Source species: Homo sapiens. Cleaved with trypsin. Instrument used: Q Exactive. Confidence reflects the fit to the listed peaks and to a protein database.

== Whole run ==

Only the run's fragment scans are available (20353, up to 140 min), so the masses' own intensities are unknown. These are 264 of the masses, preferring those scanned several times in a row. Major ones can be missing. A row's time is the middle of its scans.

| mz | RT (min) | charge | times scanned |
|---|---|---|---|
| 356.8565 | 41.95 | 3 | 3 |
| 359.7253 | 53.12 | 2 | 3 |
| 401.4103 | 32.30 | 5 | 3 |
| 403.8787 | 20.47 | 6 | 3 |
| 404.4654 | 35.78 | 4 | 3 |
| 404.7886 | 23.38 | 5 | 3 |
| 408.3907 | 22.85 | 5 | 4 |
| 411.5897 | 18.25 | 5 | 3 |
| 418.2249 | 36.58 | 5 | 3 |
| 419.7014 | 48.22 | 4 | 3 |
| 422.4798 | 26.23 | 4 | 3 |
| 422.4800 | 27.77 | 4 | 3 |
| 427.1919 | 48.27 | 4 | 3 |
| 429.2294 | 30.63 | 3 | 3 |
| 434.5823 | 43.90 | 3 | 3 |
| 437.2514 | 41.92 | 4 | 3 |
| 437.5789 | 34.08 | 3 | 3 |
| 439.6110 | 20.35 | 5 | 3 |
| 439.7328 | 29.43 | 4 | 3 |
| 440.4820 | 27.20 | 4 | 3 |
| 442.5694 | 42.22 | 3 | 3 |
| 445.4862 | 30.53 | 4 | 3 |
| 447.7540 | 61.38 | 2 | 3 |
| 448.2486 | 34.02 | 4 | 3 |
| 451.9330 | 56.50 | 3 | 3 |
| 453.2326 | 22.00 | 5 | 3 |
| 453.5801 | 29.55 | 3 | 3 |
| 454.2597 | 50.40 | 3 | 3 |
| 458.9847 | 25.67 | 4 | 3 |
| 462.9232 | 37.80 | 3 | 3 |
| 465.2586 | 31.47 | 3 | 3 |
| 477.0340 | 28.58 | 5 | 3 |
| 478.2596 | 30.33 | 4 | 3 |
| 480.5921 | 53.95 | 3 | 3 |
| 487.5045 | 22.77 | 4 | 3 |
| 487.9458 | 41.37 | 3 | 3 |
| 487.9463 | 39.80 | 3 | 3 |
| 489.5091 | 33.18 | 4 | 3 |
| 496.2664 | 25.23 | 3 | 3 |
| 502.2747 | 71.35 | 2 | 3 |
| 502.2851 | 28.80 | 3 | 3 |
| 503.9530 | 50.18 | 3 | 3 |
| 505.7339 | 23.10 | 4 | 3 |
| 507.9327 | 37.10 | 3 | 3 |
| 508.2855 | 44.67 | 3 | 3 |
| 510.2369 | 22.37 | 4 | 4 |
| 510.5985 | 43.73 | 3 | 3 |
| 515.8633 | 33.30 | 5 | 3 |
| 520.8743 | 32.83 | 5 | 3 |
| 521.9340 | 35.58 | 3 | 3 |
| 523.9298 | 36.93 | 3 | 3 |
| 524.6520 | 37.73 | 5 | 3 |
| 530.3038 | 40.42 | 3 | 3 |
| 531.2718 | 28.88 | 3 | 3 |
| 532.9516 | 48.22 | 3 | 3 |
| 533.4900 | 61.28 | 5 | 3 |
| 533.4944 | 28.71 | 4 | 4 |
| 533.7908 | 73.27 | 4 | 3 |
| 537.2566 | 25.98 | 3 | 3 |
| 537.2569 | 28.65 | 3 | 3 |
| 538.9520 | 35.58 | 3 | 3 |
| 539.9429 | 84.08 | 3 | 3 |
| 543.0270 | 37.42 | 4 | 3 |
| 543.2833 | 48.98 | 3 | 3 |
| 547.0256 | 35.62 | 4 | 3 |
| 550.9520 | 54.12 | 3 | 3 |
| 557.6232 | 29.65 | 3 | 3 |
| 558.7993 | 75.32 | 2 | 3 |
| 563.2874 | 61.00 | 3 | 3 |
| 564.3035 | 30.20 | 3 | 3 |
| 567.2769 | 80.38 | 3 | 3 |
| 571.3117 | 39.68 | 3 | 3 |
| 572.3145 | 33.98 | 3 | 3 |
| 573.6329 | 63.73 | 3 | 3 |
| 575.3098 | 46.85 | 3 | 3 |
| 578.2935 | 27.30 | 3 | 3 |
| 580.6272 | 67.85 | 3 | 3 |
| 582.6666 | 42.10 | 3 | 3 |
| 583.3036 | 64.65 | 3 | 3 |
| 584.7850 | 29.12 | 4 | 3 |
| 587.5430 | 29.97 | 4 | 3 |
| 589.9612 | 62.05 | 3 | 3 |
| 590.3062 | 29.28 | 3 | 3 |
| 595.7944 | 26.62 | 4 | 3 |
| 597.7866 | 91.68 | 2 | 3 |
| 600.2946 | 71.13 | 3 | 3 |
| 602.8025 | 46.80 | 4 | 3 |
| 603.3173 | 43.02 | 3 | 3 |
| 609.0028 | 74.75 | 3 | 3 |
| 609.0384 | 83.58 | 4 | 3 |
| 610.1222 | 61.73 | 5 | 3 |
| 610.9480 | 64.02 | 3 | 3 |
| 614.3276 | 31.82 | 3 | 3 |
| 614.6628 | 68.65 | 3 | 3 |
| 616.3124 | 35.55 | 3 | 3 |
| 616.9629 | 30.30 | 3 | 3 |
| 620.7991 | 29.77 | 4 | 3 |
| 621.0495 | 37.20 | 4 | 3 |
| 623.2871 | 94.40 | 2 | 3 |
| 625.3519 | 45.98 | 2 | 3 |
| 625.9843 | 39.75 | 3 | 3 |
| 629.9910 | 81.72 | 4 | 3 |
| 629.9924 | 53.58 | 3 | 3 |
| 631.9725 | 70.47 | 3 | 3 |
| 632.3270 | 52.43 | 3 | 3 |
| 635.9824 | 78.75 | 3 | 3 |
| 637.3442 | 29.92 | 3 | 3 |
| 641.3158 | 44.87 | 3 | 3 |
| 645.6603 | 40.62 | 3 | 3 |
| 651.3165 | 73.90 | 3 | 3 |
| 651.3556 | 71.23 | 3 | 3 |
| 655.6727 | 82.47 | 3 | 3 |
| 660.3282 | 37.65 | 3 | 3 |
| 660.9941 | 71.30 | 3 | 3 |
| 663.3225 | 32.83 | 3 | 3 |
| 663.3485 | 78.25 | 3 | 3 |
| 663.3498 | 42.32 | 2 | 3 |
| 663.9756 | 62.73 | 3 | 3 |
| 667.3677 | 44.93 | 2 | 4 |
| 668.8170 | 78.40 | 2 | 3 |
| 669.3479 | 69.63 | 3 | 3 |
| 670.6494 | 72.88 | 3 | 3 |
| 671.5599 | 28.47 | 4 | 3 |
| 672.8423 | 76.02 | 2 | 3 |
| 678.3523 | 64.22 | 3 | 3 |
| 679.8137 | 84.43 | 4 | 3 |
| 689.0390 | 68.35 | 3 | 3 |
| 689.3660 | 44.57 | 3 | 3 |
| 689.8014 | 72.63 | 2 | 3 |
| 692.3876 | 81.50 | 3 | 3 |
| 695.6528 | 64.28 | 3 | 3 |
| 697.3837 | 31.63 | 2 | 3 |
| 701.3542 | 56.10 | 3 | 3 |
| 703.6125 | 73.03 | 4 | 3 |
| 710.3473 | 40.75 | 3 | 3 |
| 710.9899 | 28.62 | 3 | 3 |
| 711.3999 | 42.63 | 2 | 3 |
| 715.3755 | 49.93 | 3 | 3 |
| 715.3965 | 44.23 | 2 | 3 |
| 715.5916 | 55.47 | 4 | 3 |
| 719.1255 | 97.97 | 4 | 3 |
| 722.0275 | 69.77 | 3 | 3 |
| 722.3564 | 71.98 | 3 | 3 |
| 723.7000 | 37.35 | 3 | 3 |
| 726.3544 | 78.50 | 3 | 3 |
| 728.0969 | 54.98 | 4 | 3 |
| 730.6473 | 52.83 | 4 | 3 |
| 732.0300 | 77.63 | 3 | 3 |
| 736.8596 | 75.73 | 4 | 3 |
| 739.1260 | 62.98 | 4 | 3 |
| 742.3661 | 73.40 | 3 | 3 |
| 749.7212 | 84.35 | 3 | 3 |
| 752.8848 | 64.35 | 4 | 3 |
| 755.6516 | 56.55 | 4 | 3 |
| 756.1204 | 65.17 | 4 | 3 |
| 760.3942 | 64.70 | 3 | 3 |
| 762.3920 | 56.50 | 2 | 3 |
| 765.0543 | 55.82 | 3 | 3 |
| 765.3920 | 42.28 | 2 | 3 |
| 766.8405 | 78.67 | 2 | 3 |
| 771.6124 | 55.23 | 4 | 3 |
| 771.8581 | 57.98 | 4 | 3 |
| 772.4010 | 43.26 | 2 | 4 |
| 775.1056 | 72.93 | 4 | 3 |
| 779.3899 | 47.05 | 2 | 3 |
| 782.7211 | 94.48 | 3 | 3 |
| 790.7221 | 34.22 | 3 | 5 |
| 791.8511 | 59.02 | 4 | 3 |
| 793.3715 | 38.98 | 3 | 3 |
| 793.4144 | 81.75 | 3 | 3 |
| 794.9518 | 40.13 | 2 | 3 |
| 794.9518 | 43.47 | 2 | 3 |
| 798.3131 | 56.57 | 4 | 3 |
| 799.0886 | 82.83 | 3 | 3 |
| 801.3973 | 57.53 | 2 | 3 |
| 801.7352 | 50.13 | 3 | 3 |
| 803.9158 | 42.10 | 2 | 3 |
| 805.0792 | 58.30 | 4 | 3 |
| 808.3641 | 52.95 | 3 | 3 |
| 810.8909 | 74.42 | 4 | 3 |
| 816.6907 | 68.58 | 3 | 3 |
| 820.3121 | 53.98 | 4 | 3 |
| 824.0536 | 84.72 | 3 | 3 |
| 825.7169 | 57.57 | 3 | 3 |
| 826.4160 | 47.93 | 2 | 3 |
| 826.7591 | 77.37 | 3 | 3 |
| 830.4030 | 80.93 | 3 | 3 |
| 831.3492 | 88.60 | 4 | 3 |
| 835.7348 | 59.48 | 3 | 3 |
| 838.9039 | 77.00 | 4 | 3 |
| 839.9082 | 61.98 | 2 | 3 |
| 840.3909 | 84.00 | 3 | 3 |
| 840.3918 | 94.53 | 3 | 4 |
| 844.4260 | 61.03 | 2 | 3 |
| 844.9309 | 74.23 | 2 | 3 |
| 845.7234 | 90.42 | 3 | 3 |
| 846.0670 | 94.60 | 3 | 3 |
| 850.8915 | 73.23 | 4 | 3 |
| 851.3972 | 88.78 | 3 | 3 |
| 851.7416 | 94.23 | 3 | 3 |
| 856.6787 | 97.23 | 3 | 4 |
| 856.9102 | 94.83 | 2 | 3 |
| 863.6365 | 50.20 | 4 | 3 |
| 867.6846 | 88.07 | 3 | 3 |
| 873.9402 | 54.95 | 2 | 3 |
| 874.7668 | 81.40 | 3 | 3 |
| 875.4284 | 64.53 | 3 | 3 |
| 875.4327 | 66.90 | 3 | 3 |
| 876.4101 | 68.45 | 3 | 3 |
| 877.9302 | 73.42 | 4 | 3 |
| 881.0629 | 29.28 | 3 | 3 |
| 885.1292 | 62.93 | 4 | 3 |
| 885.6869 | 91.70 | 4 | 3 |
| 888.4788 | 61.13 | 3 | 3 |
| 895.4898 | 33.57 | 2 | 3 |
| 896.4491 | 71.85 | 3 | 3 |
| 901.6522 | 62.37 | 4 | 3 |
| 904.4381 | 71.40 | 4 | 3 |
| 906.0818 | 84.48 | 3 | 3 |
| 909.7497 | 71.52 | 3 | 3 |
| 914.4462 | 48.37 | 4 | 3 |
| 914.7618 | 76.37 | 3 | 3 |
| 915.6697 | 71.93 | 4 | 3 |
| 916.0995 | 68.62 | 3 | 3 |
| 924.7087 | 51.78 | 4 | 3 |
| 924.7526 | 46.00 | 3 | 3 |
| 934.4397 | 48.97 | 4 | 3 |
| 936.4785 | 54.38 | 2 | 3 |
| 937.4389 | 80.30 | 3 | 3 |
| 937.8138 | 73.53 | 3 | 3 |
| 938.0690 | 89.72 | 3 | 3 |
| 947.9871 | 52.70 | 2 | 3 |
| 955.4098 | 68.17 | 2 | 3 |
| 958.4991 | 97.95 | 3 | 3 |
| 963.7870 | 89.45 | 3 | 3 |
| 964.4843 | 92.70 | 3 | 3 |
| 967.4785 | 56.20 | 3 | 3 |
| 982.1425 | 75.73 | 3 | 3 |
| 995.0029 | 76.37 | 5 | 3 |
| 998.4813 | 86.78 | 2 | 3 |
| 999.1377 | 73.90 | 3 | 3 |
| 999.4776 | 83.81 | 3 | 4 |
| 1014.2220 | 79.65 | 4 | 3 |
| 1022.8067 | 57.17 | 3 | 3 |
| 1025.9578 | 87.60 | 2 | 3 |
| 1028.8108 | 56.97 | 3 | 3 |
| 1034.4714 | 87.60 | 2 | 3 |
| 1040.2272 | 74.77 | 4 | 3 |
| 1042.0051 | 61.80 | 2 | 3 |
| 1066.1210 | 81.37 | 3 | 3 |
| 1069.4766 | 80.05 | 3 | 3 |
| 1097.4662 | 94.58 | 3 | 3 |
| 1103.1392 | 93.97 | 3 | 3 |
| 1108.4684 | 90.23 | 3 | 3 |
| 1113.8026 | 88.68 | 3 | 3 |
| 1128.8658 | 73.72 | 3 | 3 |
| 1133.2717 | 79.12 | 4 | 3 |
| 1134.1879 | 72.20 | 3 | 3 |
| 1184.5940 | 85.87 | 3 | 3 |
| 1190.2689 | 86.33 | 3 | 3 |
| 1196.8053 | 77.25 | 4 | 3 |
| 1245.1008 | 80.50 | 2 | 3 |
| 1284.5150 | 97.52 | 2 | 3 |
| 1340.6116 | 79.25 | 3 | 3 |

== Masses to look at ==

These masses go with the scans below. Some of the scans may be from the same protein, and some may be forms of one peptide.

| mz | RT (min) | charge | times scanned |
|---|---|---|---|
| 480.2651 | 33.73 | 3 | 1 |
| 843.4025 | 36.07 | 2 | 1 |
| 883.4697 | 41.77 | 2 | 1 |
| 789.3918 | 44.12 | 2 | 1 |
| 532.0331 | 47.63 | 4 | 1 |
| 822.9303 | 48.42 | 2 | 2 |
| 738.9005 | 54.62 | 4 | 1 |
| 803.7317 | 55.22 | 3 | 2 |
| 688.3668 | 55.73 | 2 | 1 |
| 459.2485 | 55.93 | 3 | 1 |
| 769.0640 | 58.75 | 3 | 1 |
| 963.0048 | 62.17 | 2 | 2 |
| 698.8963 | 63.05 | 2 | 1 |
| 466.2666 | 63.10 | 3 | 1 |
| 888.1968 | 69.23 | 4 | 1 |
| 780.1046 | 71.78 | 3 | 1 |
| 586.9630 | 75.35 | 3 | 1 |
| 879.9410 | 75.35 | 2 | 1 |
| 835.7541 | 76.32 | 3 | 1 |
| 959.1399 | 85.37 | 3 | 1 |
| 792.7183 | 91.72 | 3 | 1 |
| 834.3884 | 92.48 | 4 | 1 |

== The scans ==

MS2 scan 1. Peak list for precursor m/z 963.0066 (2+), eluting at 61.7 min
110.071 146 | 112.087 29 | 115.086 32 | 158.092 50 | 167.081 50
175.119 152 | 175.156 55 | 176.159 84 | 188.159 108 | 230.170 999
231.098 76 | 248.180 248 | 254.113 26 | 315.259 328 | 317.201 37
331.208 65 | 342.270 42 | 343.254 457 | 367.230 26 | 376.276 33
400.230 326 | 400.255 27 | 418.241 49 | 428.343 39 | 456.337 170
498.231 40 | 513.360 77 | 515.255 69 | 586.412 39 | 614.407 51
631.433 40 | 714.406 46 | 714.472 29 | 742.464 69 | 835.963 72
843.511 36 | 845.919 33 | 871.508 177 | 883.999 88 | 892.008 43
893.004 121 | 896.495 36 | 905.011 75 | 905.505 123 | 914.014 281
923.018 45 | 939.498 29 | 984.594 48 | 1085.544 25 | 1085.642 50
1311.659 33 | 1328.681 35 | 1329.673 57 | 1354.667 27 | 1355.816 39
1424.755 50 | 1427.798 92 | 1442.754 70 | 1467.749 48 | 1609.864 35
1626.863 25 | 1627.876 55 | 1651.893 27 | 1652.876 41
Fragment assignments: {"175.119": "y_1", "331.208": "y_3", "343.254": "b_1", "456.337": "b_2", "513.360": "b_3", "614.407": "b_4", "742.464": "b_5", "871.508": "b_6", "984.594": "b_7", "1085.642": "b_8", "1427.798": "b_11", "714.406": "b_11++", "158.092": "y_1-NH3", "400.230": "y_4-H3PO4", "515.255": "y_5-H3PO4", "315.259": "a_1", "428.343": "a_2", "586.412": "a_4", "714.472": "a_5", "843.511": "a_6", "914.014": "precursor-H3PO4++", "112.087": "immonium R-NH3", "230.170": "intact tag"}
Proposed peptide: (+229.16)-ILGTQEITARDS(+79.97)GVR
Match confidence: 0.99
Other candidates: n/a

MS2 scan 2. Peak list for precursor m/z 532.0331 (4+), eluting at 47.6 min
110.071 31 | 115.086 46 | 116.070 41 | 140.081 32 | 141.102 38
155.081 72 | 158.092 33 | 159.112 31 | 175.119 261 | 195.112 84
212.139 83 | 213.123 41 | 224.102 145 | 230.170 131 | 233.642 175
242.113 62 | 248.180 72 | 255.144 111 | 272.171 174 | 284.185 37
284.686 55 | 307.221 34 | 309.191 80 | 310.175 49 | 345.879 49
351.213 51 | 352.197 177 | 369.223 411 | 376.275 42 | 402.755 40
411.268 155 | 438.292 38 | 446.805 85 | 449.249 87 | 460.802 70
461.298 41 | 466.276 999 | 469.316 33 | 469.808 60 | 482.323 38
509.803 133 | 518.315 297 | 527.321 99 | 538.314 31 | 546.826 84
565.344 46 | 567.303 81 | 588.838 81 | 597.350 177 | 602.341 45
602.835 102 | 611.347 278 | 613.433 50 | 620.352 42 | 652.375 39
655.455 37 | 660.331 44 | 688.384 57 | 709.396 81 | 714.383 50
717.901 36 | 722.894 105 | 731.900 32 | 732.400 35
Fragment assignments: {"175.119": "y_1", "272.171": "y_2", "369.223": "y_3", "466.276": "y_4", "233.642": "y_4++", "565.344": "y_5", "652.375": "y_6", "709.396": "y_7", "655.455": "b_3", "567.303": "b_7++", "660.331": "b_9++", "158.092": "y_1-NH3", "255.144": "y_2-NH3", "351.213": "y_3-H2O", "352.197": "y_3-NH3", "449.249": "y_4-NH3", "482.323": "b_2-NH3", "411.268": "b_5-H3PO4++", "460.802": "b_6-H3PO4++", "518.315": "b_7-H3PO4++", "546.826": "b_8-H3PO4++", "611.347": "b_9-H3PO4++", "688.384": "b_11-H3PO4++", "731.900": "b_12-H3PO4++", "155.081": "PG internal", "195.112": "PP internal", "224.102": "PGS-H2O internal", "242.113": "PGS internal", "230.170": "intact tag", "732.400": "b_12-H3PO4++ M+1"}
Proposed peptide: (+229.16)-LRRPS(+79.97)VN(+0.98)GEPGSVPPPR
Match confidence: 0.90
Other candidates: n/a

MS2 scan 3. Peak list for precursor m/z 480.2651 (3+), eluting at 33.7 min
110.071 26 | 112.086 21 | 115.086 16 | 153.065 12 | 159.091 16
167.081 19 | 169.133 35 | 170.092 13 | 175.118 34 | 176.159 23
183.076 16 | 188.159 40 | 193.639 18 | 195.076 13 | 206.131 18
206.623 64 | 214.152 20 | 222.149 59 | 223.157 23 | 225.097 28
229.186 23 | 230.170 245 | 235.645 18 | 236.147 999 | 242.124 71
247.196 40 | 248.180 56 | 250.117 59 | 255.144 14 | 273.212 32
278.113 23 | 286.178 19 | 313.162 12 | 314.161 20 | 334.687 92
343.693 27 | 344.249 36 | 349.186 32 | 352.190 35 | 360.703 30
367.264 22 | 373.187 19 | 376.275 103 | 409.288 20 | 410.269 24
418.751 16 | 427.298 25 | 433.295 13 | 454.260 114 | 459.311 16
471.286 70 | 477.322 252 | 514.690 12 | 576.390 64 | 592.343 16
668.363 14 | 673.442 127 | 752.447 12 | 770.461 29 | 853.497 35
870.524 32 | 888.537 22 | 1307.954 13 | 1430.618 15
Fragment assignments: none
Proposed peptide: unassigned

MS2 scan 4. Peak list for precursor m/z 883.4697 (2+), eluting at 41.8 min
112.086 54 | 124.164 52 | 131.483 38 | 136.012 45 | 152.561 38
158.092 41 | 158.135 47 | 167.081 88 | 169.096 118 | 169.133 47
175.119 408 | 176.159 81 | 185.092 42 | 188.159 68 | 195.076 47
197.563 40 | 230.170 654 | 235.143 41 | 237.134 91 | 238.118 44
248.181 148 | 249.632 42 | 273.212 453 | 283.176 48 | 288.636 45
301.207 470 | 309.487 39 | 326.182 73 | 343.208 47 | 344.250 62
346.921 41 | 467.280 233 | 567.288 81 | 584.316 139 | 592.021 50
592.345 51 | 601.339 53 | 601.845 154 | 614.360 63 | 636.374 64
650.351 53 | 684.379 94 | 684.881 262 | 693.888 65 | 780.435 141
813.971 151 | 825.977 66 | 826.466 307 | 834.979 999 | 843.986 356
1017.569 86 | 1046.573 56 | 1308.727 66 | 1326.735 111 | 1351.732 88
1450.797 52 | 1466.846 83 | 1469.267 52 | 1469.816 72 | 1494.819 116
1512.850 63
Fragment assignments: {"175.119": "y_1", "343.208": "y_3", "584.316": "y_6", "780.435": "y_8", "601.339": "y_12++", "301.207": "b_1", "158.092": "y_1-NH3", "326.182": "y_3-NH3", "567.288": "y_6-NH3", "684.379": "y_14-H3PO4++", "467.280": "b_3-H3PO4", "273.212": "a_1", "112.086": "immonium R-NH3", "230.170": "intact tag"}
Proposed peptide: (+229.16)-APS(+79.97)PAPRPVPGSPAR
Match confidence: 0.90
Other candidates: n/a

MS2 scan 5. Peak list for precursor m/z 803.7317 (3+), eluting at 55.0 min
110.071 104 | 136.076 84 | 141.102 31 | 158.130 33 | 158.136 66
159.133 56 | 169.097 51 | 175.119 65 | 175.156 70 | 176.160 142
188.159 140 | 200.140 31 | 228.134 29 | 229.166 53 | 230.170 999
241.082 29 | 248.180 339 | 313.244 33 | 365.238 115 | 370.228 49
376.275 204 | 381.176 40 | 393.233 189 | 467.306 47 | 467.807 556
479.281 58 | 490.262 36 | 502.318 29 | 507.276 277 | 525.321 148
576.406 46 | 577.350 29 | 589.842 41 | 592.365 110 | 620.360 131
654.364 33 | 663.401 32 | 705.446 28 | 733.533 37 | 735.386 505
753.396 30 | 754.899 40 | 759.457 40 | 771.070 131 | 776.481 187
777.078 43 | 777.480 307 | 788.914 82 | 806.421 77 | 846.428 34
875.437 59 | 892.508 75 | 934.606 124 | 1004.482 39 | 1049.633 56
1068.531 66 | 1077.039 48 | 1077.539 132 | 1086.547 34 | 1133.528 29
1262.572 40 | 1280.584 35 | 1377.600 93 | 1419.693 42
Fragment assignments: {"376.275": "y_1", "733.533": "y_2", "934.606": "y_4", "467.807": "y_4++", "1049.633": "y_5", "525.321": "y_5++", "589.842": "y_6++", "654.364": "y_7++", "393.233": "b_1", "507.276": "b_2", "620.360": "b_3", "735.386": "b_4", "806.421": "b_5", "753.396": "y_9-H3PO4++", "788.914": "y_10-H3PO4++", "846.428": "y_11-H3PO4++", "875.437": "b_6-H3PO4", "1004.482": "b_7-H3PO4", "1133.528": "b_8-H3PO4", "1262.572": "b_9-H3PO4", "1377.600": "b_10-H3PO4", "365.238": "a_1", "479.281": "a_2", "592.365": "a_3", "771.070": "precursor-H3PO4+++", "200.140": "NL-CO internal", "228.134": "NL internal", "136.076": "immonium Y", "230.170": "intact tag"}
Proposed peptide: (+229.16)-YNLDAS(+79.97)EEEDSNK(+229.16)K(+229.16)
Match confidence: 0.99
Other candidates: n/a

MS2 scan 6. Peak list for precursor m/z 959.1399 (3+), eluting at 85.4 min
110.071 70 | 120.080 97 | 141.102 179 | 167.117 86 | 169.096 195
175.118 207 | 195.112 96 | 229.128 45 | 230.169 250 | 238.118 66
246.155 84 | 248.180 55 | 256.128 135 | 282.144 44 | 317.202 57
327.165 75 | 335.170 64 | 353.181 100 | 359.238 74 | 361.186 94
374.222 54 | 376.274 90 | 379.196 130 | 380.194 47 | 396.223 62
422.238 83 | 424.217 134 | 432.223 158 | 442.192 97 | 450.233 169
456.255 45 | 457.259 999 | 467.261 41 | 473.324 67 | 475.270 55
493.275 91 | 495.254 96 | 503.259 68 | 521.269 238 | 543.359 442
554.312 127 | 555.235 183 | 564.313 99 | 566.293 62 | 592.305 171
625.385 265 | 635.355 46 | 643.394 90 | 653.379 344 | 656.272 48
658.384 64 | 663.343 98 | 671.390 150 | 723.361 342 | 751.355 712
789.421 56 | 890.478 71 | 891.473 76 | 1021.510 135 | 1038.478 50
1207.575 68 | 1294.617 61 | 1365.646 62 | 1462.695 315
Fragment assignments: {"175.118": "y_1", "246.155": "y_2", "359.238": "y_3", "543.359": "y_5", "658.384": "y_6", "789.421": "y_7", "890.478": "y_8", "1021.510": "y_9", "1207.575": "y_11", "1294.617": "y_12", "1365.646": "y_13", "1462.695": "y_14", "317.202": "b_1", "374.222": "b_2", "555.235": "b_3", "751.355": "b_5", "229.128": "y_2-NH3", "457.259": "b_3-H3PO4", "554.312": "b_4-H3PO4", "653.379": "b_5-H3PO4", "723.361": "a_5", "141.102": "AP-CO internal", "167.117": "PP-CO internal", "169.096": "AP internal", "195.112": "PP internal", "238.118": "PSA-H2O internal", "256.128": "PSA internal", "282.144": "PPS internal", "327.165": "PSAA internal", "353.181": "PPSA internal", "379.196": "PPPS internal", "424.217": "PPSAA internal", "442.192": "PASGE internal", "450.233": "PPPSA internal", "495.254": "PPSAAA internal", "521.269": "PPPSAA internal", "230.169": "intact tag"}
Proposed peptide: (+229.16)-SGT(+79.97)PVPPPSAAAAPASGEMTMDALLAR
Match confidence: 0.95
Other candidates: n/a

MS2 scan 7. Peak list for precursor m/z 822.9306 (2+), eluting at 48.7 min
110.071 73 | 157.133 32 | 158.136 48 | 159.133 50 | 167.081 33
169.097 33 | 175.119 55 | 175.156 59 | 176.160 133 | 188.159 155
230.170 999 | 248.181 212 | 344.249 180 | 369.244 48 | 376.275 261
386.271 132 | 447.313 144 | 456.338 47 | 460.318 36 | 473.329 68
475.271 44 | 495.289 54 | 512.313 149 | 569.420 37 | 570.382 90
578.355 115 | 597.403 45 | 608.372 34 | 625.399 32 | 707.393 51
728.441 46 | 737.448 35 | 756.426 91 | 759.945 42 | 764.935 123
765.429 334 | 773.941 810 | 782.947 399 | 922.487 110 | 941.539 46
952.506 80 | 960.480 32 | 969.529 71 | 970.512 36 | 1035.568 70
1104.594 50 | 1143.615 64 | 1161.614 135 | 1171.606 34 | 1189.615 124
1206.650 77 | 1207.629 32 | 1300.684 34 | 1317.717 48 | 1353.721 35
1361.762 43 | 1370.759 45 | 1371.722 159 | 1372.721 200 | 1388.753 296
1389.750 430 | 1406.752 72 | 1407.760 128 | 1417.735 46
Fragment assignments: {"376.275": "y_1", "447.313": "y_2", "578.355": "y_3", "707.393": "y_4", "922.487": "y_6", "1035.568": "y_7", "386.271": "b_1", "1104.594": "y_8-H3PO4", "1161.614": "y_9-H3PO4", "512.313": "b_3-H3PO4", "625.399": "b_4-H3PO4", "969.529": "b_7-H3PO4", "1171.606": "b_9-H3PO4", "773.941": "precursor-H3PO4++", "230.170": "intact tag"}
Proposed peptide: (+229.16)-RGS(+79.97)LSQEMAK(+229.16)
Match confidence: 0.99
Other candidates: n/a

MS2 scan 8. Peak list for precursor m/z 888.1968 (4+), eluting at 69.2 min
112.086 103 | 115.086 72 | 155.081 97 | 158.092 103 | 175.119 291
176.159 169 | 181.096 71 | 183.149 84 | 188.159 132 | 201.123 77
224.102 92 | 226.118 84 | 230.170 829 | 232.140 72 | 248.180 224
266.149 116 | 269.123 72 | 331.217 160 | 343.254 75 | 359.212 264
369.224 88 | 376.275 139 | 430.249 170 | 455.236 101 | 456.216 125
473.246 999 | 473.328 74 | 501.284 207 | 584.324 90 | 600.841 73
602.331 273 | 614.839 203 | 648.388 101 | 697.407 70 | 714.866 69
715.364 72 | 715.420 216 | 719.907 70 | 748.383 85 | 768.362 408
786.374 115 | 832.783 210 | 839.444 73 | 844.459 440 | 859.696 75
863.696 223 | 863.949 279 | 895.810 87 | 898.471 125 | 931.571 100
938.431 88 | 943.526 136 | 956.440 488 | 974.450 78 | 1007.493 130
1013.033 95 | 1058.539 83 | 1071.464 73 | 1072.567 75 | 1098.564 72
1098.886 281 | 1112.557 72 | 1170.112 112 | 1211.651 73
Fragment assignments: {"175.119": "y_1", "232.140": "y_2", "473.246": "y_5", "786.374": "y_8", "359.212": "b_1", "430.249": "b_2", "501.284": "b_3", "602.331": "b_4", "715.420": "b_5", "844.459": "b_6", "943.526": "b_7", "1072.567": "b_8", "614.839": "b_9++", "719.907": "b_11++", "898.471": "b_14++", "832.783": "b_18+++", "158.092": "y_1-NH3", "455.236": "y_5-H2O", "456.216": "y_5-NH3", "768.362": "y_8-H2O", "956.440": "y_10-H3PO4", "1071.464": "y_11-H3PO4", "714.866": "y_12-H3PO4++", "1007.493": "y_17-H3PO4++", "1112.557": "y_19-H3PO4++", "584.324": "b_4-H2O", "697.407": "b_5-H2O", "1211.651": "b_9-NH3", "331.217": "a_1", "863.696": "precursor-H3PO4++++", "155.081": "PG internal", "112.086": "immonium R-NH3", "230.170": "intact tag", "715.364": "y_12-H3PO4++ M+1", "863.949": "precursor-H3PO4++++ M+1"}
Proposed peptide: (+229.16)-EAATLEVERPLPMEVEK(+229.16)N(+0.98)S(+79.97)TPSEPGSGR
Match confidence: 0.90
Other candidates: n/a

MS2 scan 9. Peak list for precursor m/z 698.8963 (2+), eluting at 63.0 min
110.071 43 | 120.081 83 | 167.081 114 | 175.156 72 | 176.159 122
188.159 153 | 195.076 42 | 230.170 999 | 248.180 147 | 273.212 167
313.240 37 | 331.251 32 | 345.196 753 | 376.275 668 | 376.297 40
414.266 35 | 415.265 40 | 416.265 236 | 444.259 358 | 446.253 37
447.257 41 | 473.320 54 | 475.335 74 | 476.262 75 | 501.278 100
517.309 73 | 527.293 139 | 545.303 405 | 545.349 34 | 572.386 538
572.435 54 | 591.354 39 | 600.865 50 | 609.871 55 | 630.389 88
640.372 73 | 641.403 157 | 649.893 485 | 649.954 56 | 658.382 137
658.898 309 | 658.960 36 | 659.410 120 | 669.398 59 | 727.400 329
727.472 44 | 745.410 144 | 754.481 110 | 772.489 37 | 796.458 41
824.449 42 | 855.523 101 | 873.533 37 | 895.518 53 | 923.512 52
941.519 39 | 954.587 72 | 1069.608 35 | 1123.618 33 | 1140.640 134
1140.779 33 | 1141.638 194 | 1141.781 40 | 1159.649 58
Fragment assignments: {"376.275": "y_1", "475.335": "y_2", "572.386": "y_3", "345.196": "b_1", "444.259": "b_2", "545.303": "b_3", "658.382": "b_4", "641.403": "y_4-H3PO4", "754.481": "y_5-H3PO4", "855.523": "y_6-H3PO4", "954.587": "y_7-H3PO4", "527.293": "b_3-H2O", "640.372": "b_4-H2O", "727.400": "b_5-H3PO4", "824.449": "b_6-H3PO4", "923.512": "b_7-H3PO4", "416.265": "a_2", "517.309": "a_3", "630.389": "a_4", "649.893": "precursor-H3PO4++"}
Proposed peptide: (+229.16)-DVTLS(+79.97)PVK(+229.16)
Match confidence: 0.99
Other candidates: n/a

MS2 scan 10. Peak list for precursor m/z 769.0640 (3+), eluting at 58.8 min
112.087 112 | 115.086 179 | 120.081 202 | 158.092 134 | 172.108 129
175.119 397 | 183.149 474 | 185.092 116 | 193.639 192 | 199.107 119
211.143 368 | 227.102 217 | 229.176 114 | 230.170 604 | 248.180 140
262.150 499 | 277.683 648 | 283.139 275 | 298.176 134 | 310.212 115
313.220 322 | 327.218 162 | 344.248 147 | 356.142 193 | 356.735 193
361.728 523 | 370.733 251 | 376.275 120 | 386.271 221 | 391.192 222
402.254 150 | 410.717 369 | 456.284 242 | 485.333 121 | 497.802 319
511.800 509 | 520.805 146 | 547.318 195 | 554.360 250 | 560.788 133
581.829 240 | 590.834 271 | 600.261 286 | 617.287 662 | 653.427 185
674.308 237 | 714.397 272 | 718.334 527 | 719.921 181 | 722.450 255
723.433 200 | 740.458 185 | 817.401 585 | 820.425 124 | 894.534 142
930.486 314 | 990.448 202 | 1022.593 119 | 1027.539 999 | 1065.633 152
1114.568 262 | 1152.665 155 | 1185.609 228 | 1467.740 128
Fragment assignments: {"175.119": "y_1", "262.150": "y_2", "391.192": "y_3", "617.287": "y_5", "718.334": "y_6", "817.401": "y_7", "930.486": "y_8", "1027.539": "y_9", "1114.568": "y_10", "1185.609": "y_11", "1467.740": "y_14", "386.271": "b_1", "193.639": "b_1++", "485.333": "b_2", "560.788": "b_8++", "158.092": "y_1-NH3", "600.261": "y_5-NH3", "554.360": "b_3-H3PO4", "277.683": "b_3-H3PO4++", "653.427": "b_4-H3PO4", "327.218": "b_4-H3PO4++", "740.458": "b_5-H3PO4", "820.425": "b_5-H2O", "370.733": "b_5-H3PO4++", "410.717": "b_5-H2O++", "894.534": "b_7-H3PO4", "1022.593": "b_8-H3PO4", "511.800": "b_8-H3PO4++", "547.318": "b_9-H3PO4++", "590.834": "b_10-H3PO4++", "183.149": "PL-CO internal", "185.092": "SP internal", "199.107": "TP internal", "211.143": "PL internal", "227.102": "PE internal", "283.139": "PGQ internal", "298.176": "SPL internal", "310.212": "PLV internal", "356.142": "PEE internal", "112.087": "immonium R-NH3", "230.170": "intact tag"}
Proposed peptide: (+229.16)-RVS(+79.97)VSPGQASPLVTPEESR
Match confidence: 0.99
Other candidates: n/a

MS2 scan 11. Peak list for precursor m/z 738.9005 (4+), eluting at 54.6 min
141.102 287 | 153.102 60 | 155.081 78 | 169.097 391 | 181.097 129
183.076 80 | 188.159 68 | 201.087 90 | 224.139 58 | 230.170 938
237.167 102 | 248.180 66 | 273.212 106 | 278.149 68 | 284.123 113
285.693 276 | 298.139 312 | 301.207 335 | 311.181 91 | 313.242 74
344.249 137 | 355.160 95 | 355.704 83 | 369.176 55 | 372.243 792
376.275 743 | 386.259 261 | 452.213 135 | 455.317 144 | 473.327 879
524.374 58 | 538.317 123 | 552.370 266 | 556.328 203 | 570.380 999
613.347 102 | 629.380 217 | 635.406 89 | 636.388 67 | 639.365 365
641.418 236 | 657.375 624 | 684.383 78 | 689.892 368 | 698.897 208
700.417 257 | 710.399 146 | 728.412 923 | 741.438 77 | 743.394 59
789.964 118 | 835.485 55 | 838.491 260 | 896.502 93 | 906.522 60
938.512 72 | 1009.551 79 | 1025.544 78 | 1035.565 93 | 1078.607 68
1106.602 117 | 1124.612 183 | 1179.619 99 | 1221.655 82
Fragment assignments: {"376.275": "y_1", "473.327": "y_2", "237.167": "y_2++", "570.380": "y_3", "285.693": "y_3++", "641.418": "y_4", "1124.612": "y_9", "741.438": "y_10++", "789.964": "y_11++", "838.491": "y_12++", "301.207": "b_1", "372.243": "b_2", "556.328": "b_4", "657.375": "b_5", "728.412": "b_6", "896.502": "b_8", "1025.544": "b_9", "455.317": "y_2-H2O", "552.370": "y_3-H2O", "1009.551": "y_8-H2O", "1106.602": "y_9-H2O", "538.317": "b_4-H2O", "639.365": "b_5-H2O", "710.399": "b_6-H2O", "1179.619": "b_11-H3PO4", "273.212": "a_1", "344.249": "a_2", "629.380": "a_5", "700.417": "a_6", "141.102": "AP-CO internal", "155.081": "PG internal", "169.097": "AP internal", "183.076": "AE-H2O internal", "201.087": "AE internal", "284.123": "PGE internal", "298.139": "PAE internal", "355.160": "PGEA internal", "369.176": "APAE internal", "835.485": "PPK(+229.16)PGE internal", "230.170": "intact tag"}
Proposed peptide: (+229.16)-AAPSTAPAEAT(+79.97)PPK(+229.16)PGEAEAPPK(+229.16)
Match confidence: 0.99
Other candidates: n/a

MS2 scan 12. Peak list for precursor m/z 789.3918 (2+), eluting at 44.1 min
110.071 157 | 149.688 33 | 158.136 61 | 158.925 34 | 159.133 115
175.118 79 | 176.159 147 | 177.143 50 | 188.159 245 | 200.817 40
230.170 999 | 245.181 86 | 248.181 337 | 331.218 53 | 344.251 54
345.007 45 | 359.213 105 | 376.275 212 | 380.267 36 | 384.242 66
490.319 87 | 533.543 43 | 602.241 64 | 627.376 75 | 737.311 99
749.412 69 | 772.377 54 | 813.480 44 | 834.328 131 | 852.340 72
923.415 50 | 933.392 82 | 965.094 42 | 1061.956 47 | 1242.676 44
Fragment assignments: {"376.275": "y_1", "490.319": "y_2", "627.376": "y_3", "813.480": "y_5", "359.213": "b_1", "602.241": "b_2", "852.340": "b_4", "834.328": "b_4-H2O", "933.392": "b_5-H2O", "331.218": "a_1", "737.311": "a_3", "110.071": "immonium H", "230.170": "intact tag"}
Proposed peptide: (+229.16)-EY(+79.97)YSVHNK(+229.16)
Match confidence: 0.95
Other candidates: n/a

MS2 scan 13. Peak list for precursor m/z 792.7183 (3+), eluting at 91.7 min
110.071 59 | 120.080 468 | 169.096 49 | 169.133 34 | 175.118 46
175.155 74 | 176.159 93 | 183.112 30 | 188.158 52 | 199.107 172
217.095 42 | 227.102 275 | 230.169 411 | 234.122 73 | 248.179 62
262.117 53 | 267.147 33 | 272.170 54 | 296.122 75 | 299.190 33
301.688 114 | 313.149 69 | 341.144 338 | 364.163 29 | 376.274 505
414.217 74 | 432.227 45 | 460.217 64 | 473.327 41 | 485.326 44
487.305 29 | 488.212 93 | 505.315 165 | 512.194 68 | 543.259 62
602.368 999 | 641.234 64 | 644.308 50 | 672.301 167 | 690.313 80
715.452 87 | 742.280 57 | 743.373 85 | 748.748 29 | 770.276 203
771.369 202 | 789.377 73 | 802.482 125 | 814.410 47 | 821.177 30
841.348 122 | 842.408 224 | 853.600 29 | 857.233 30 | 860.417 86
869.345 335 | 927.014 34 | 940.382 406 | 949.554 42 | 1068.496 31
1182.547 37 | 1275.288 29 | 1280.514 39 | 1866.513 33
Fragment assignments: {"376.274": "y_1", "505.315": "y_2", "602.368": "y_3", "301.688": "y_3++", "715.452": "y_4", "802.482": "y_5", "949.554": "y_6", "512.194": "b_2", "641.234": "b_3", "770.276": "b_4", "869.345": "b_5", "940.382": "b_6", "1280.514": "b_9", "487.305": "y_2-H2O", "414.217": "b_2-H3PO4", "543.259": "b_3-H3PO4", "672.301": "b_4-H3PO4", "771.369": "b_5-H3PO4", "842.408": "b_6-H3PO4", "1068.496": "b_8-H3PO4", "1182.547": "b_9-H3PO4", "742.280": "a_4", "841.348": "a_5", "169.096": "AP internal", "199.107": "PE-CO internal", "227.102": "PE internal", "234.122": "NF-CO internal", "262.117": "NF internal", "341.144": "PEN internal", "488.212": "PENF internal", "120.080": "immonium F", "230.169": "intact tag"}
Proposed peptide: (+229.16)-S(+79.97)DEEVAPENFFSLPEK(+229.16)
Match confidence: 0.99
Other candidates: n/a

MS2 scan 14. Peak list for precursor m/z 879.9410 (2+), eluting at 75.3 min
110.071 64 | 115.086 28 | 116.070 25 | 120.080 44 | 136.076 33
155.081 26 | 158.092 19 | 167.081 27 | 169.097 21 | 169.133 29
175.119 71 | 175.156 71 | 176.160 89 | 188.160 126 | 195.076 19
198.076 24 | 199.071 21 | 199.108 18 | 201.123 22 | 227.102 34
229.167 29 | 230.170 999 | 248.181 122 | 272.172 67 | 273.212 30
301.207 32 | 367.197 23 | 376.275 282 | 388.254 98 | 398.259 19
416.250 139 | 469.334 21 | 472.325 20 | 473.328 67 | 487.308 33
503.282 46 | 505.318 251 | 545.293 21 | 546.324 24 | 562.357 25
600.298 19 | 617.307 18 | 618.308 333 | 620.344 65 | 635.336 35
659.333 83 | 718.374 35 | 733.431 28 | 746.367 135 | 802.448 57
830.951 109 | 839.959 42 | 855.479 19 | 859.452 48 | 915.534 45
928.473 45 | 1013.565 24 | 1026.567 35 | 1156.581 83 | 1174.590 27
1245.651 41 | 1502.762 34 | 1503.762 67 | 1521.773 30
Fragment assignments: {"376.275": "y_1", "505.318": "y_2", "620.344": "y_3", "733.431": "y_4", "416.250": "b_1", "503.282": "b_2", "618.308": "b_3", "746.367": "b_4", "859.452": "b_5", "487.308": "y_2-H2O", "802.448": "y_5-H3PO4", "915.534": "y_6-H3PO4", "1245.651": "y_9-H3PO4", "600.298": "b_3-H2O", "928.473": "b_6-H3PO4", "1156.581": "b_8-H3PO4", "388.254": "a_1", "718.374": "a_4", "830.951": "precursor-H3PO4++", "230.170": "intact tag"}
Proposed peptide: (+229.16)-WSDQLS(+79.97)LDEK(+229.16)
Match confidence: 0.99
Other candidates: n/a

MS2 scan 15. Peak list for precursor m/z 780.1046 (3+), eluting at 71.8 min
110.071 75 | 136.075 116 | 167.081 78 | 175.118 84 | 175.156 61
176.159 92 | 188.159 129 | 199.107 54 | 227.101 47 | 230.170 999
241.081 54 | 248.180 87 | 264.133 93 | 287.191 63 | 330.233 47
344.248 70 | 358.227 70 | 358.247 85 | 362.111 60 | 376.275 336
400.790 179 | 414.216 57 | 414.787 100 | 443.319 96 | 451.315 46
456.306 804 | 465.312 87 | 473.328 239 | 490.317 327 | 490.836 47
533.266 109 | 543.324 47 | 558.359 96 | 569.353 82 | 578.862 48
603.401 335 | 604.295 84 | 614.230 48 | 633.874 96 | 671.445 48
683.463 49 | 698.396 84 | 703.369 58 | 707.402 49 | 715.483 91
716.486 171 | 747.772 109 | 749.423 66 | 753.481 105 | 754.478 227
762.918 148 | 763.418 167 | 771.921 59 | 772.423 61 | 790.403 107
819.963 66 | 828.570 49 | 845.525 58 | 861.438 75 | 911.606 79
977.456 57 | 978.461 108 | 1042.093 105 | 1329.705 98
Fragment assignments: {"376.275": "y_1", "490.317": "y_2", "603.401": "y_3", "716.486": "y_4", "845.525": "y_5", "1329.705": "y_9", "287.191": "b_1", "358.227": "b_2", "715.483": "b_3", "358.247": "b_3++", "828.570": "b_4", "414.787": "b_4++", "763.418": "y_11-H3PO4++", "911.606": "b_5-H3PO4", "456.306": "b_5-H3PO4++", "569.353": "b_7-H3PO4++", "633.874": "b_8-H3PO4++", "698.396": "b_9-H3PO4++", "762.918": "b_10-H3PO4++", "330.233": "a_2", "199.107": "PE-CO internal", "227.101": "PE internal", "614.230": "PEEEE internal", "230.170": "intact tag"}
Proposed peptide: (+229.16)-GAK(+229.16)LT(+79.97)PEEEEILNK(+229.16)
Match confidence: 0.99
Other candidates: n/a

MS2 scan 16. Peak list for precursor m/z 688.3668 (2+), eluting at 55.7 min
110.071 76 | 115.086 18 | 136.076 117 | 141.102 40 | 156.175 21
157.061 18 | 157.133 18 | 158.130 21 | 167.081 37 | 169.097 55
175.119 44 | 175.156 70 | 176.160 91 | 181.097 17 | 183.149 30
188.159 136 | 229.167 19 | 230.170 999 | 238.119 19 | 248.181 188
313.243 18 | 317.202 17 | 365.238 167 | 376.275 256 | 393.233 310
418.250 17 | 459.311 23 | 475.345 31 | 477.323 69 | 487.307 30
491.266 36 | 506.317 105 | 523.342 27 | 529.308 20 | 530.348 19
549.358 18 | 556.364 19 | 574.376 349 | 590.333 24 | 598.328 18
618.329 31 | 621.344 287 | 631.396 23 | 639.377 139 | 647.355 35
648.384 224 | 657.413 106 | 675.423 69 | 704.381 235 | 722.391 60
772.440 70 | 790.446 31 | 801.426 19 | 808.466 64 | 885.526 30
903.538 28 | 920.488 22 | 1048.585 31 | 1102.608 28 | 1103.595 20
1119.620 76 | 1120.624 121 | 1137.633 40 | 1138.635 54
Fragment assignments: {"376.275": "y_1", "477.323": "y_2", "574.376": "y_3", "393.233": "b_1", "506.317": "b_2", "621.344": "b_3", "459.311": "y_2-H2O", "556.364": "y_3-H2O", "657.413": "y_4-H3PO4", "772.440": "y_5-H3PO4", "885.526": "y_6-H3PO4", "704.381": "b_4-H3PO4", "801.426": "b_5-H3PO4", "365.238": "a_1", "639.377": "precursor-H3PO4++", "136.076": "immonium Y", "230.170": "intact tag"}
Proposed peptide: (+229.16)-YLDT(+79.97)PTK(+229.16)
Match confidence: 0.99
Other candidates: n/a

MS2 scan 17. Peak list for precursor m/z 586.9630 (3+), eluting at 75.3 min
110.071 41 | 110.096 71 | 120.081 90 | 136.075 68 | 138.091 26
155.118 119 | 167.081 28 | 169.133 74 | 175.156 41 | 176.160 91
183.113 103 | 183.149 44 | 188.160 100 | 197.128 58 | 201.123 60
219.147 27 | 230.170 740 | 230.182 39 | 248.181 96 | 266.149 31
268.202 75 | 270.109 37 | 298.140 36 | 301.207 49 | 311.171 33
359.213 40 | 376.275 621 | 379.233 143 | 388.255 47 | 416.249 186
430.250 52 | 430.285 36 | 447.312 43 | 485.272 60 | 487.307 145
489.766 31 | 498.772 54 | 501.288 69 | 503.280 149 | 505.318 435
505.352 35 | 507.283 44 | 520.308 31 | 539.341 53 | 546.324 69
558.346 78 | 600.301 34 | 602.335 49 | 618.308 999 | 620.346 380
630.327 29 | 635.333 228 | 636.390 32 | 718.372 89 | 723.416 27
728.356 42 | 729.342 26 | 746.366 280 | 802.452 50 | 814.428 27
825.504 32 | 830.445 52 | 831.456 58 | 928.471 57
The same neutral mass as scan 14, in a different charge state and at about the same time. Shared peaks include that scan's b_1, b_2, b_3, b_4, y_1, y_2 and y_3.
Fragment assignments: {"376.275": "y_1", "505.318": "y_2", "620.346": "y_3", "416.249": "b_1", "503.280": "b_2", "618.308": "b_3", "746.366": "b_4", "487.307": "y_2-H2O", "602.335": "y_3-H2O", "802.452": "y_5-H3PO4", "485.272": "b_2-H2O", "600.301": "b_3-H2O", "728.356": "b_4-H2O", "729.342": "b_4-NH3", "928.471": "b_6-H3PO4", "388.255": "a_1", "718.372": "a_4", "230.170": "intact tag"}
Proposed peptide: (+229.16)-WSDQLS(+79.97)LDEK(+229.16)
Match confidence: 0.99
Other candidates: n/a

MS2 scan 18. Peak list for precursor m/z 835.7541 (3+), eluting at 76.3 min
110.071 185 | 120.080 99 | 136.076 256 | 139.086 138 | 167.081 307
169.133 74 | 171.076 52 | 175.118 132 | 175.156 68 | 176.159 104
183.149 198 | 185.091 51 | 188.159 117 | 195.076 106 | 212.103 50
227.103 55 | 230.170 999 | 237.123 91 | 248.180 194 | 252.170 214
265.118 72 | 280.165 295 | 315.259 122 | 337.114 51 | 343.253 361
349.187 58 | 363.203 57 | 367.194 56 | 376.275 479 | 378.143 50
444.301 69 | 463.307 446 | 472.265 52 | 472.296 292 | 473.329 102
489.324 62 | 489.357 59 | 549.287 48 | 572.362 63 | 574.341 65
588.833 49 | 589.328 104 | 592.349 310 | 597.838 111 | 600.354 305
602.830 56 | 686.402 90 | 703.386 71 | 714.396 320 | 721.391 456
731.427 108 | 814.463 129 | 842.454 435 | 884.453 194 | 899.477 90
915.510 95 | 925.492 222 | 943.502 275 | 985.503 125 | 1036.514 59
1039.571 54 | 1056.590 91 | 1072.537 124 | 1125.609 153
Fragment assignments: {"376.275": "y_1", "463.307": "y_2", "592.349": "y_3", "721.391": "y_4", "884.453": "y_5", "985.503": "y_6", "1072.537": "y_7", "343.253": "b_1", "472.296": "b_2", "600.354": "b_3", "714.396": "b_4", "842.454": "b_5", "943.502": "b_6", "1056.590": "b_7", "574.341": "y_3-H2O", "703.386": "y_4-H2O", "925.492": "b_6-H2O", "1125.609": "b_8-H3PO4", "315.259": "a_1", "444.301": "a_2", "572.362": "a_3", "686.402": "a_4", "814.463": "a_5", "915.510": "a_6", "237.123": "TY-CO internal", "265.118": "TY internal", "378.143": "IS(+79.97)P internal", "136.076": "immonium Y", "230.170": "intact tag"}
Proposed peptide: (+229.16)-LEQNQTIS(+79.97)PLSTYEESK(+229.16)
Match confidence: 0.99
Other candidates: n/a

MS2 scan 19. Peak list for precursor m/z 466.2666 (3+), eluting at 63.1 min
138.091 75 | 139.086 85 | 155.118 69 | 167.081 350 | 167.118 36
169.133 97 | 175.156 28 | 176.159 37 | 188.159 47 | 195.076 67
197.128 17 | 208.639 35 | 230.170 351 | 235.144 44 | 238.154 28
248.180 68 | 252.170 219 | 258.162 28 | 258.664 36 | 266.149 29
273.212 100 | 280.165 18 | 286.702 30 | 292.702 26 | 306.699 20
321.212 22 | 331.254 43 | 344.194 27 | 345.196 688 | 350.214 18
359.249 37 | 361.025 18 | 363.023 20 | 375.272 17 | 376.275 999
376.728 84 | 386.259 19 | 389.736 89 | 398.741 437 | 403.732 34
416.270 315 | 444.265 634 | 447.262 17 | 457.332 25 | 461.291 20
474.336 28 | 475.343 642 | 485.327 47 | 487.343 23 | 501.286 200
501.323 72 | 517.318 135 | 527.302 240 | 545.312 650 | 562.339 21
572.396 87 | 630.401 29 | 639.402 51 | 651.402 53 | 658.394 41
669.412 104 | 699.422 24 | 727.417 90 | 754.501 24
The same neutral mass as scan 9, at another charge and at about the same time. The peaks in common include that scan's b_1, b_2, b_3, b_4, y_1, y_2 and y_3.
Fragment assignments: {"376.275": "y_1", "475.343": "y_2", "572.396": "y_3", "286.702": "y_3++", "345.196": "b_1", "444.265": "b_2", "545.312": "b_3", "658.394": "b_4", "359.249": "y_1-NH3", "457.332": "y_2-H2O", "321.212": "y_4-H3PO4++", "754.501": "y_5-H3PO4", "527.302": "b_3-H2O", "727.417": "b_5-H3PO4", "416.270": "a_2", "517.318": "a_3", "630.401": "a_4", "169.133": "PV-CO internal", "197.128": "PV internal", "230.170": "intact tag"}
Proposed peptide: (+229.16)-DVTLS(+79.97)PVK(+229.16)
Match confidence: 0.99
Other candidates: n/a

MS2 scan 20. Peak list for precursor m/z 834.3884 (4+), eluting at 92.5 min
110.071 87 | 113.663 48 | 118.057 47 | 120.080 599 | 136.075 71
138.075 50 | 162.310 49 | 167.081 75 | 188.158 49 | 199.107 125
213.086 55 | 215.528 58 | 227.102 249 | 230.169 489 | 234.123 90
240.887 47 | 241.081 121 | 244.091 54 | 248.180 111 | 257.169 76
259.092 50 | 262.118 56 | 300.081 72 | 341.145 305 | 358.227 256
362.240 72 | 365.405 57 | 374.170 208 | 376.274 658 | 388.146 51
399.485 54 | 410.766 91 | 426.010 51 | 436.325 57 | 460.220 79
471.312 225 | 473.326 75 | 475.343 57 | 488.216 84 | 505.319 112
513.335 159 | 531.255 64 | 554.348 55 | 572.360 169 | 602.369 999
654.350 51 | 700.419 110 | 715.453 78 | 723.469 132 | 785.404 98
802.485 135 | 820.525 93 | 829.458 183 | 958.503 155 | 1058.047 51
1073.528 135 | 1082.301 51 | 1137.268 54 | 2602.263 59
Against scan 13, the neutral mass is about 958.39 Da heavier. Recurring here: scan 13's y_1, y_2, y_3, y_4 and y_5.
Fragment assignments: {"376.274": "y_1", "505.319": "y_2", "602.369": "y_3", "715.453": "y_4", "802.485": "y_5", "358.227": "b_1", "471.312": "b_2", "572.360": "b_3", "700.419": "b_4", "829.458": "b_5", "958.503": "b_6", "1073.528": "b_7", "554.348": "b_3-H2O", "199.107": "PE-CO internal", "227.102": "PE internal", "234.123": "NF-CO internal", "241.081": "EE-H2O internal", "244.091": "EN internal", "259.092": "EE internal", "262.118": "NF internal", "341.145": "PEN internal", "488.216": "PENF internal", "120.080": "immonium F", "230.169": "intact tag"}
Proposed peptide: (+229.16)-QITQEEDDS(+79.97)DEEVAPENFFSLPEK(+229.16)
Match confidence: 0.98
Other candidates: n/a

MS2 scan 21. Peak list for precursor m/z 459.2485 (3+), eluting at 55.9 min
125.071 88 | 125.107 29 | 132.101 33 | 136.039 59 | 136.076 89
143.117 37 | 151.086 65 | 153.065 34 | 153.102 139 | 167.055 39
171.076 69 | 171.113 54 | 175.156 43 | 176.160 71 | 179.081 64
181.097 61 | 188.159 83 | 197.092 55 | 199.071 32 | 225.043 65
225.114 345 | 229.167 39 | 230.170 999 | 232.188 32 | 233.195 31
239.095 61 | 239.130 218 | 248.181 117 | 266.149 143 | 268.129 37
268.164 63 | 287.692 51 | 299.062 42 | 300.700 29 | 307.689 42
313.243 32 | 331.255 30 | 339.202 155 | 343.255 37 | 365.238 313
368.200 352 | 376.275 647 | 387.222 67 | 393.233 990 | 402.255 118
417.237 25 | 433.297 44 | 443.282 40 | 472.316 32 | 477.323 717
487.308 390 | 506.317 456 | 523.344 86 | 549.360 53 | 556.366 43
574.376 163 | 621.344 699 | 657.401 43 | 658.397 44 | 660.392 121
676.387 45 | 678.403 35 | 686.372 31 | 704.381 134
The same neutral mass as scan 16, at another charge and at about the same time. Recurring here: scan 16's b_1, b_2, b_3, y_1, y_2 and y_3.
Fragment assignments: {"376.275": "y_1", "477.323": "y_2", "574.376": "y_3", "287.692": "y_3++", "393.233": "b_1", "506.317": "b_2", "621.344": "b_3", "556.366": "y_3-H2O", "704.381": "b_4-H3PO4", "365.238": "a_1", "136.076": "immonium Y", "230.170": "intact tag"}
Proposed peptide: (+229.16)-YLDT(+79.97)PTK(+229.16)
Match confidence: 0.99
Other candidates: n/a

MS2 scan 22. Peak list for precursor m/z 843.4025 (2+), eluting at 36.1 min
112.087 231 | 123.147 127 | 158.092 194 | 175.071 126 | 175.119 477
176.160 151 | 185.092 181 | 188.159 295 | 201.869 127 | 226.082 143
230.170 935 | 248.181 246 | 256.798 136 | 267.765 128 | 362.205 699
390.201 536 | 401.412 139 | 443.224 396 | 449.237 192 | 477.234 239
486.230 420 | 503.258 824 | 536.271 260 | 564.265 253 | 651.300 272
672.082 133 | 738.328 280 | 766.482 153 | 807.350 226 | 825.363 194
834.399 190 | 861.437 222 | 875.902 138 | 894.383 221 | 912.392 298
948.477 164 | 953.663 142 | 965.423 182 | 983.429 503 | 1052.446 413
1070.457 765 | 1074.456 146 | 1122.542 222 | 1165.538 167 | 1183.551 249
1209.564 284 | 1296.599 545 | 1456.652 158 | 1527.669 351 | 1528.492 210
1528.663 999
Fragment assignments: {"175.119": "y_1", "503.258": "y_5", "861.437": "y_9", "948.477": "y_10", "1122.542": "y_12", "1209.564": "y_13", "1296.599": "y_14", "390.201": "b_1", "477.234": "b_2", "564.265": "b_3", "651.300": "b_4", "738.328": "b_5", "825.363": "b_6", "912.392": "b_7", "983.429": "b_8", "1070.457": "b_9", "1183.551": "b_10", "158.092": "y_1-NH3", "486.230": "y_5-NH3", "807.350": "b_6-H2O", "894.383": "b_7-H2O", "965.423": "b_8-H2O", "1052.446": "b_9-H2O", "1165.538": "b_10-H2O", "362.205": "a_1", "449.237": "a_2", "536.271": "a_3", "834.399": "precursor-H2O++", "175.071": "SS internal", "185.092": "PS internal", "112.087": "immonium R-NH3", "230.170": "intact tag"}
Proposed peptide: (+229.16)-C(+57.02)SSSSSSASLPSSGR
Match confidence: 0.99
Other candidates: n/a

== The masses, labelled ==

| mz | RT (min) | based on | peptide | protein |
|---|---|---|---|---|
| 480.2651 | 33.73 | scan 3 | unknown | - |
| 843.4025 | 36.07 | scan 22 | (+229.16)-C(+57.02)SSSSSSASLPSSGR | BAG3 |
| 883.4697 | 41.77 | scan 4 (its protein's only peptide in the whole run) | (+229.16)-APS(+79.97)PAPRPVPGSPAR | CROCC (rests on one peptide) |
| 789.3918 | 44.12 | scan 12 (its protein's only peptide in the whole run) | (+229.16)-EY(+79.97)YSVHNK(+229.16) | MET (rests on one peptide) |
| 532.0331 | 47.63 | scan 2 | (+229.16)-LRRPS(+79.97)VN(+0.98)GEPGSVPPPR | EHBP1L1 |
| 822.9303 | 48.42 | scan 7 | (+229.16)-RGS(+79.97)LSQEMAK(+229.16) | BOD1L1 |
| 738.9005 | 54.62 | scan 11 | (+229.16)-AAPSTAPAEAT(+79.97)PPK(+229.16)PGEAEAPPK(+229.16) | BAG3 |
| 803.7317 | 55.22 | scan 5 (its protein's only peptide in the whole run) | (+229.16)-YNLDAS(+79.97)EEEDSNK(+229.16)K(+229.16) | ZRANB2 (or a close relative) (rests on one peptide) |
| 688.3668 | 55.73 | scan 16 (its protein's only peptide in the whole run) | (+229.16)-YLDT(+79.97)PTK(+229.16) | TET3 (rests on one peptide) |
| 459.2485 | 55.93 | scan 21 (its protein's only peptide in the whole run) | (+229.16)-YLDT(+79.97)PTK(+229.16) | TET3 (rests on one peptide) |
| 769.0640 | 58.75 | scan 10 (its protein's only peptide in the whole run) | (+229.16)-RVS(+79.97)VSPGQASPLVTPEESR | PUSL1 (rests on one peptide) |
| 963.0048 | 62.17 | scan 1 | (+229.16)-ILGTQEITARDS(+79.97)GVR | EHBP1L1 |
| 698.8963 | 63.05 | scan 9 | (+229.16)-DVTLS(+79.97)PVK(+229.16) | BOD1L1 |
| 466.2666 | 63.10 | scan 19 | (+229.16)-DVTLS(+79.97)PVK(+229.16) | BOD1L1 |
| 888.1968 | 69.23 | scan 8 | (+229.16)-EAATLEVERPLPMEVEK(+229.16)N(+0.98)S(+79.97)TPSEPGSGR | HDGF |
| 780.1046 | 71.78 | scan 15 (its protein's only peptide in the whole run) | (+229.16)-GAK(+229.16)LT(+79.97)PEEEEILNK(+229.16) | RPS8 (rests on one peptide) |
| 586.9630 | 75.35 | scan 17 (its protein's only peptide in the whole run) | (+229.16)-WSDQLS(+79.97)LDEK(+229.16) | WDFY3 (rests on one peptide) |
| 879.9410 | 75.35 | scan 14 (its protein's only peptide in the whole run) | (+229.16)-WSDQLS(+79.97)LDEK(+229.16) | WDFY3 (rests on one peptide) |
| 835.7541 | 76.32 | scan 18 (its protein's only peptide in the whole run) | (+229.16)-LEQNQTIS(+79.97)PLSTYEESK(+229.16) | ZNF148 (rests on one peptide) |
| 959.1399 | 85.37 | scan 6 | (+229.16)-SGT(+79.97)PVPPPSAAAAPASGEMTMDALLAR | ANKLE2 |
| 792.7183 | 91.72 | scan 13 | (+229.16)-S(+79.97)DEEVAPENFFSLPEK(+229.16) | PRCC |
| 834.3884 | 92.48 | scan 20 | (+229.16)-QITQEEDDS(+79.97)DEEVAPENFFSLPEK(+229.16) | PRCC |

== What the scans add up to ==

- Scans 1 and 2: 2 peptides of EH domain-binding protein 1-like protein 1 (EHBP1L1, Q8N3D4). These scans cover residues 723-737 and 1253-1269 of its 1523 residues.
- Scans 7, 9 and 19: 2 peptides of Biorientation of chromosomes in cell division protein 1-like 1 (BOD1L1, Q8NFC6). These scans cover residues 1075-1084 and 1527-1534 of its 3051 residues.
- Scans 11 and 22: 2 peptides of BAG family molecular chaperone regulator 3 (BAG3, O95817). These scans cover residues 179-193 and 396-418 of its 575 residues.
- Scans 13 and 20: 2 peptides of Proline-rich protein PRCC (PRCC, Q92733). These scans cover residues 259-282 of its 491 residues.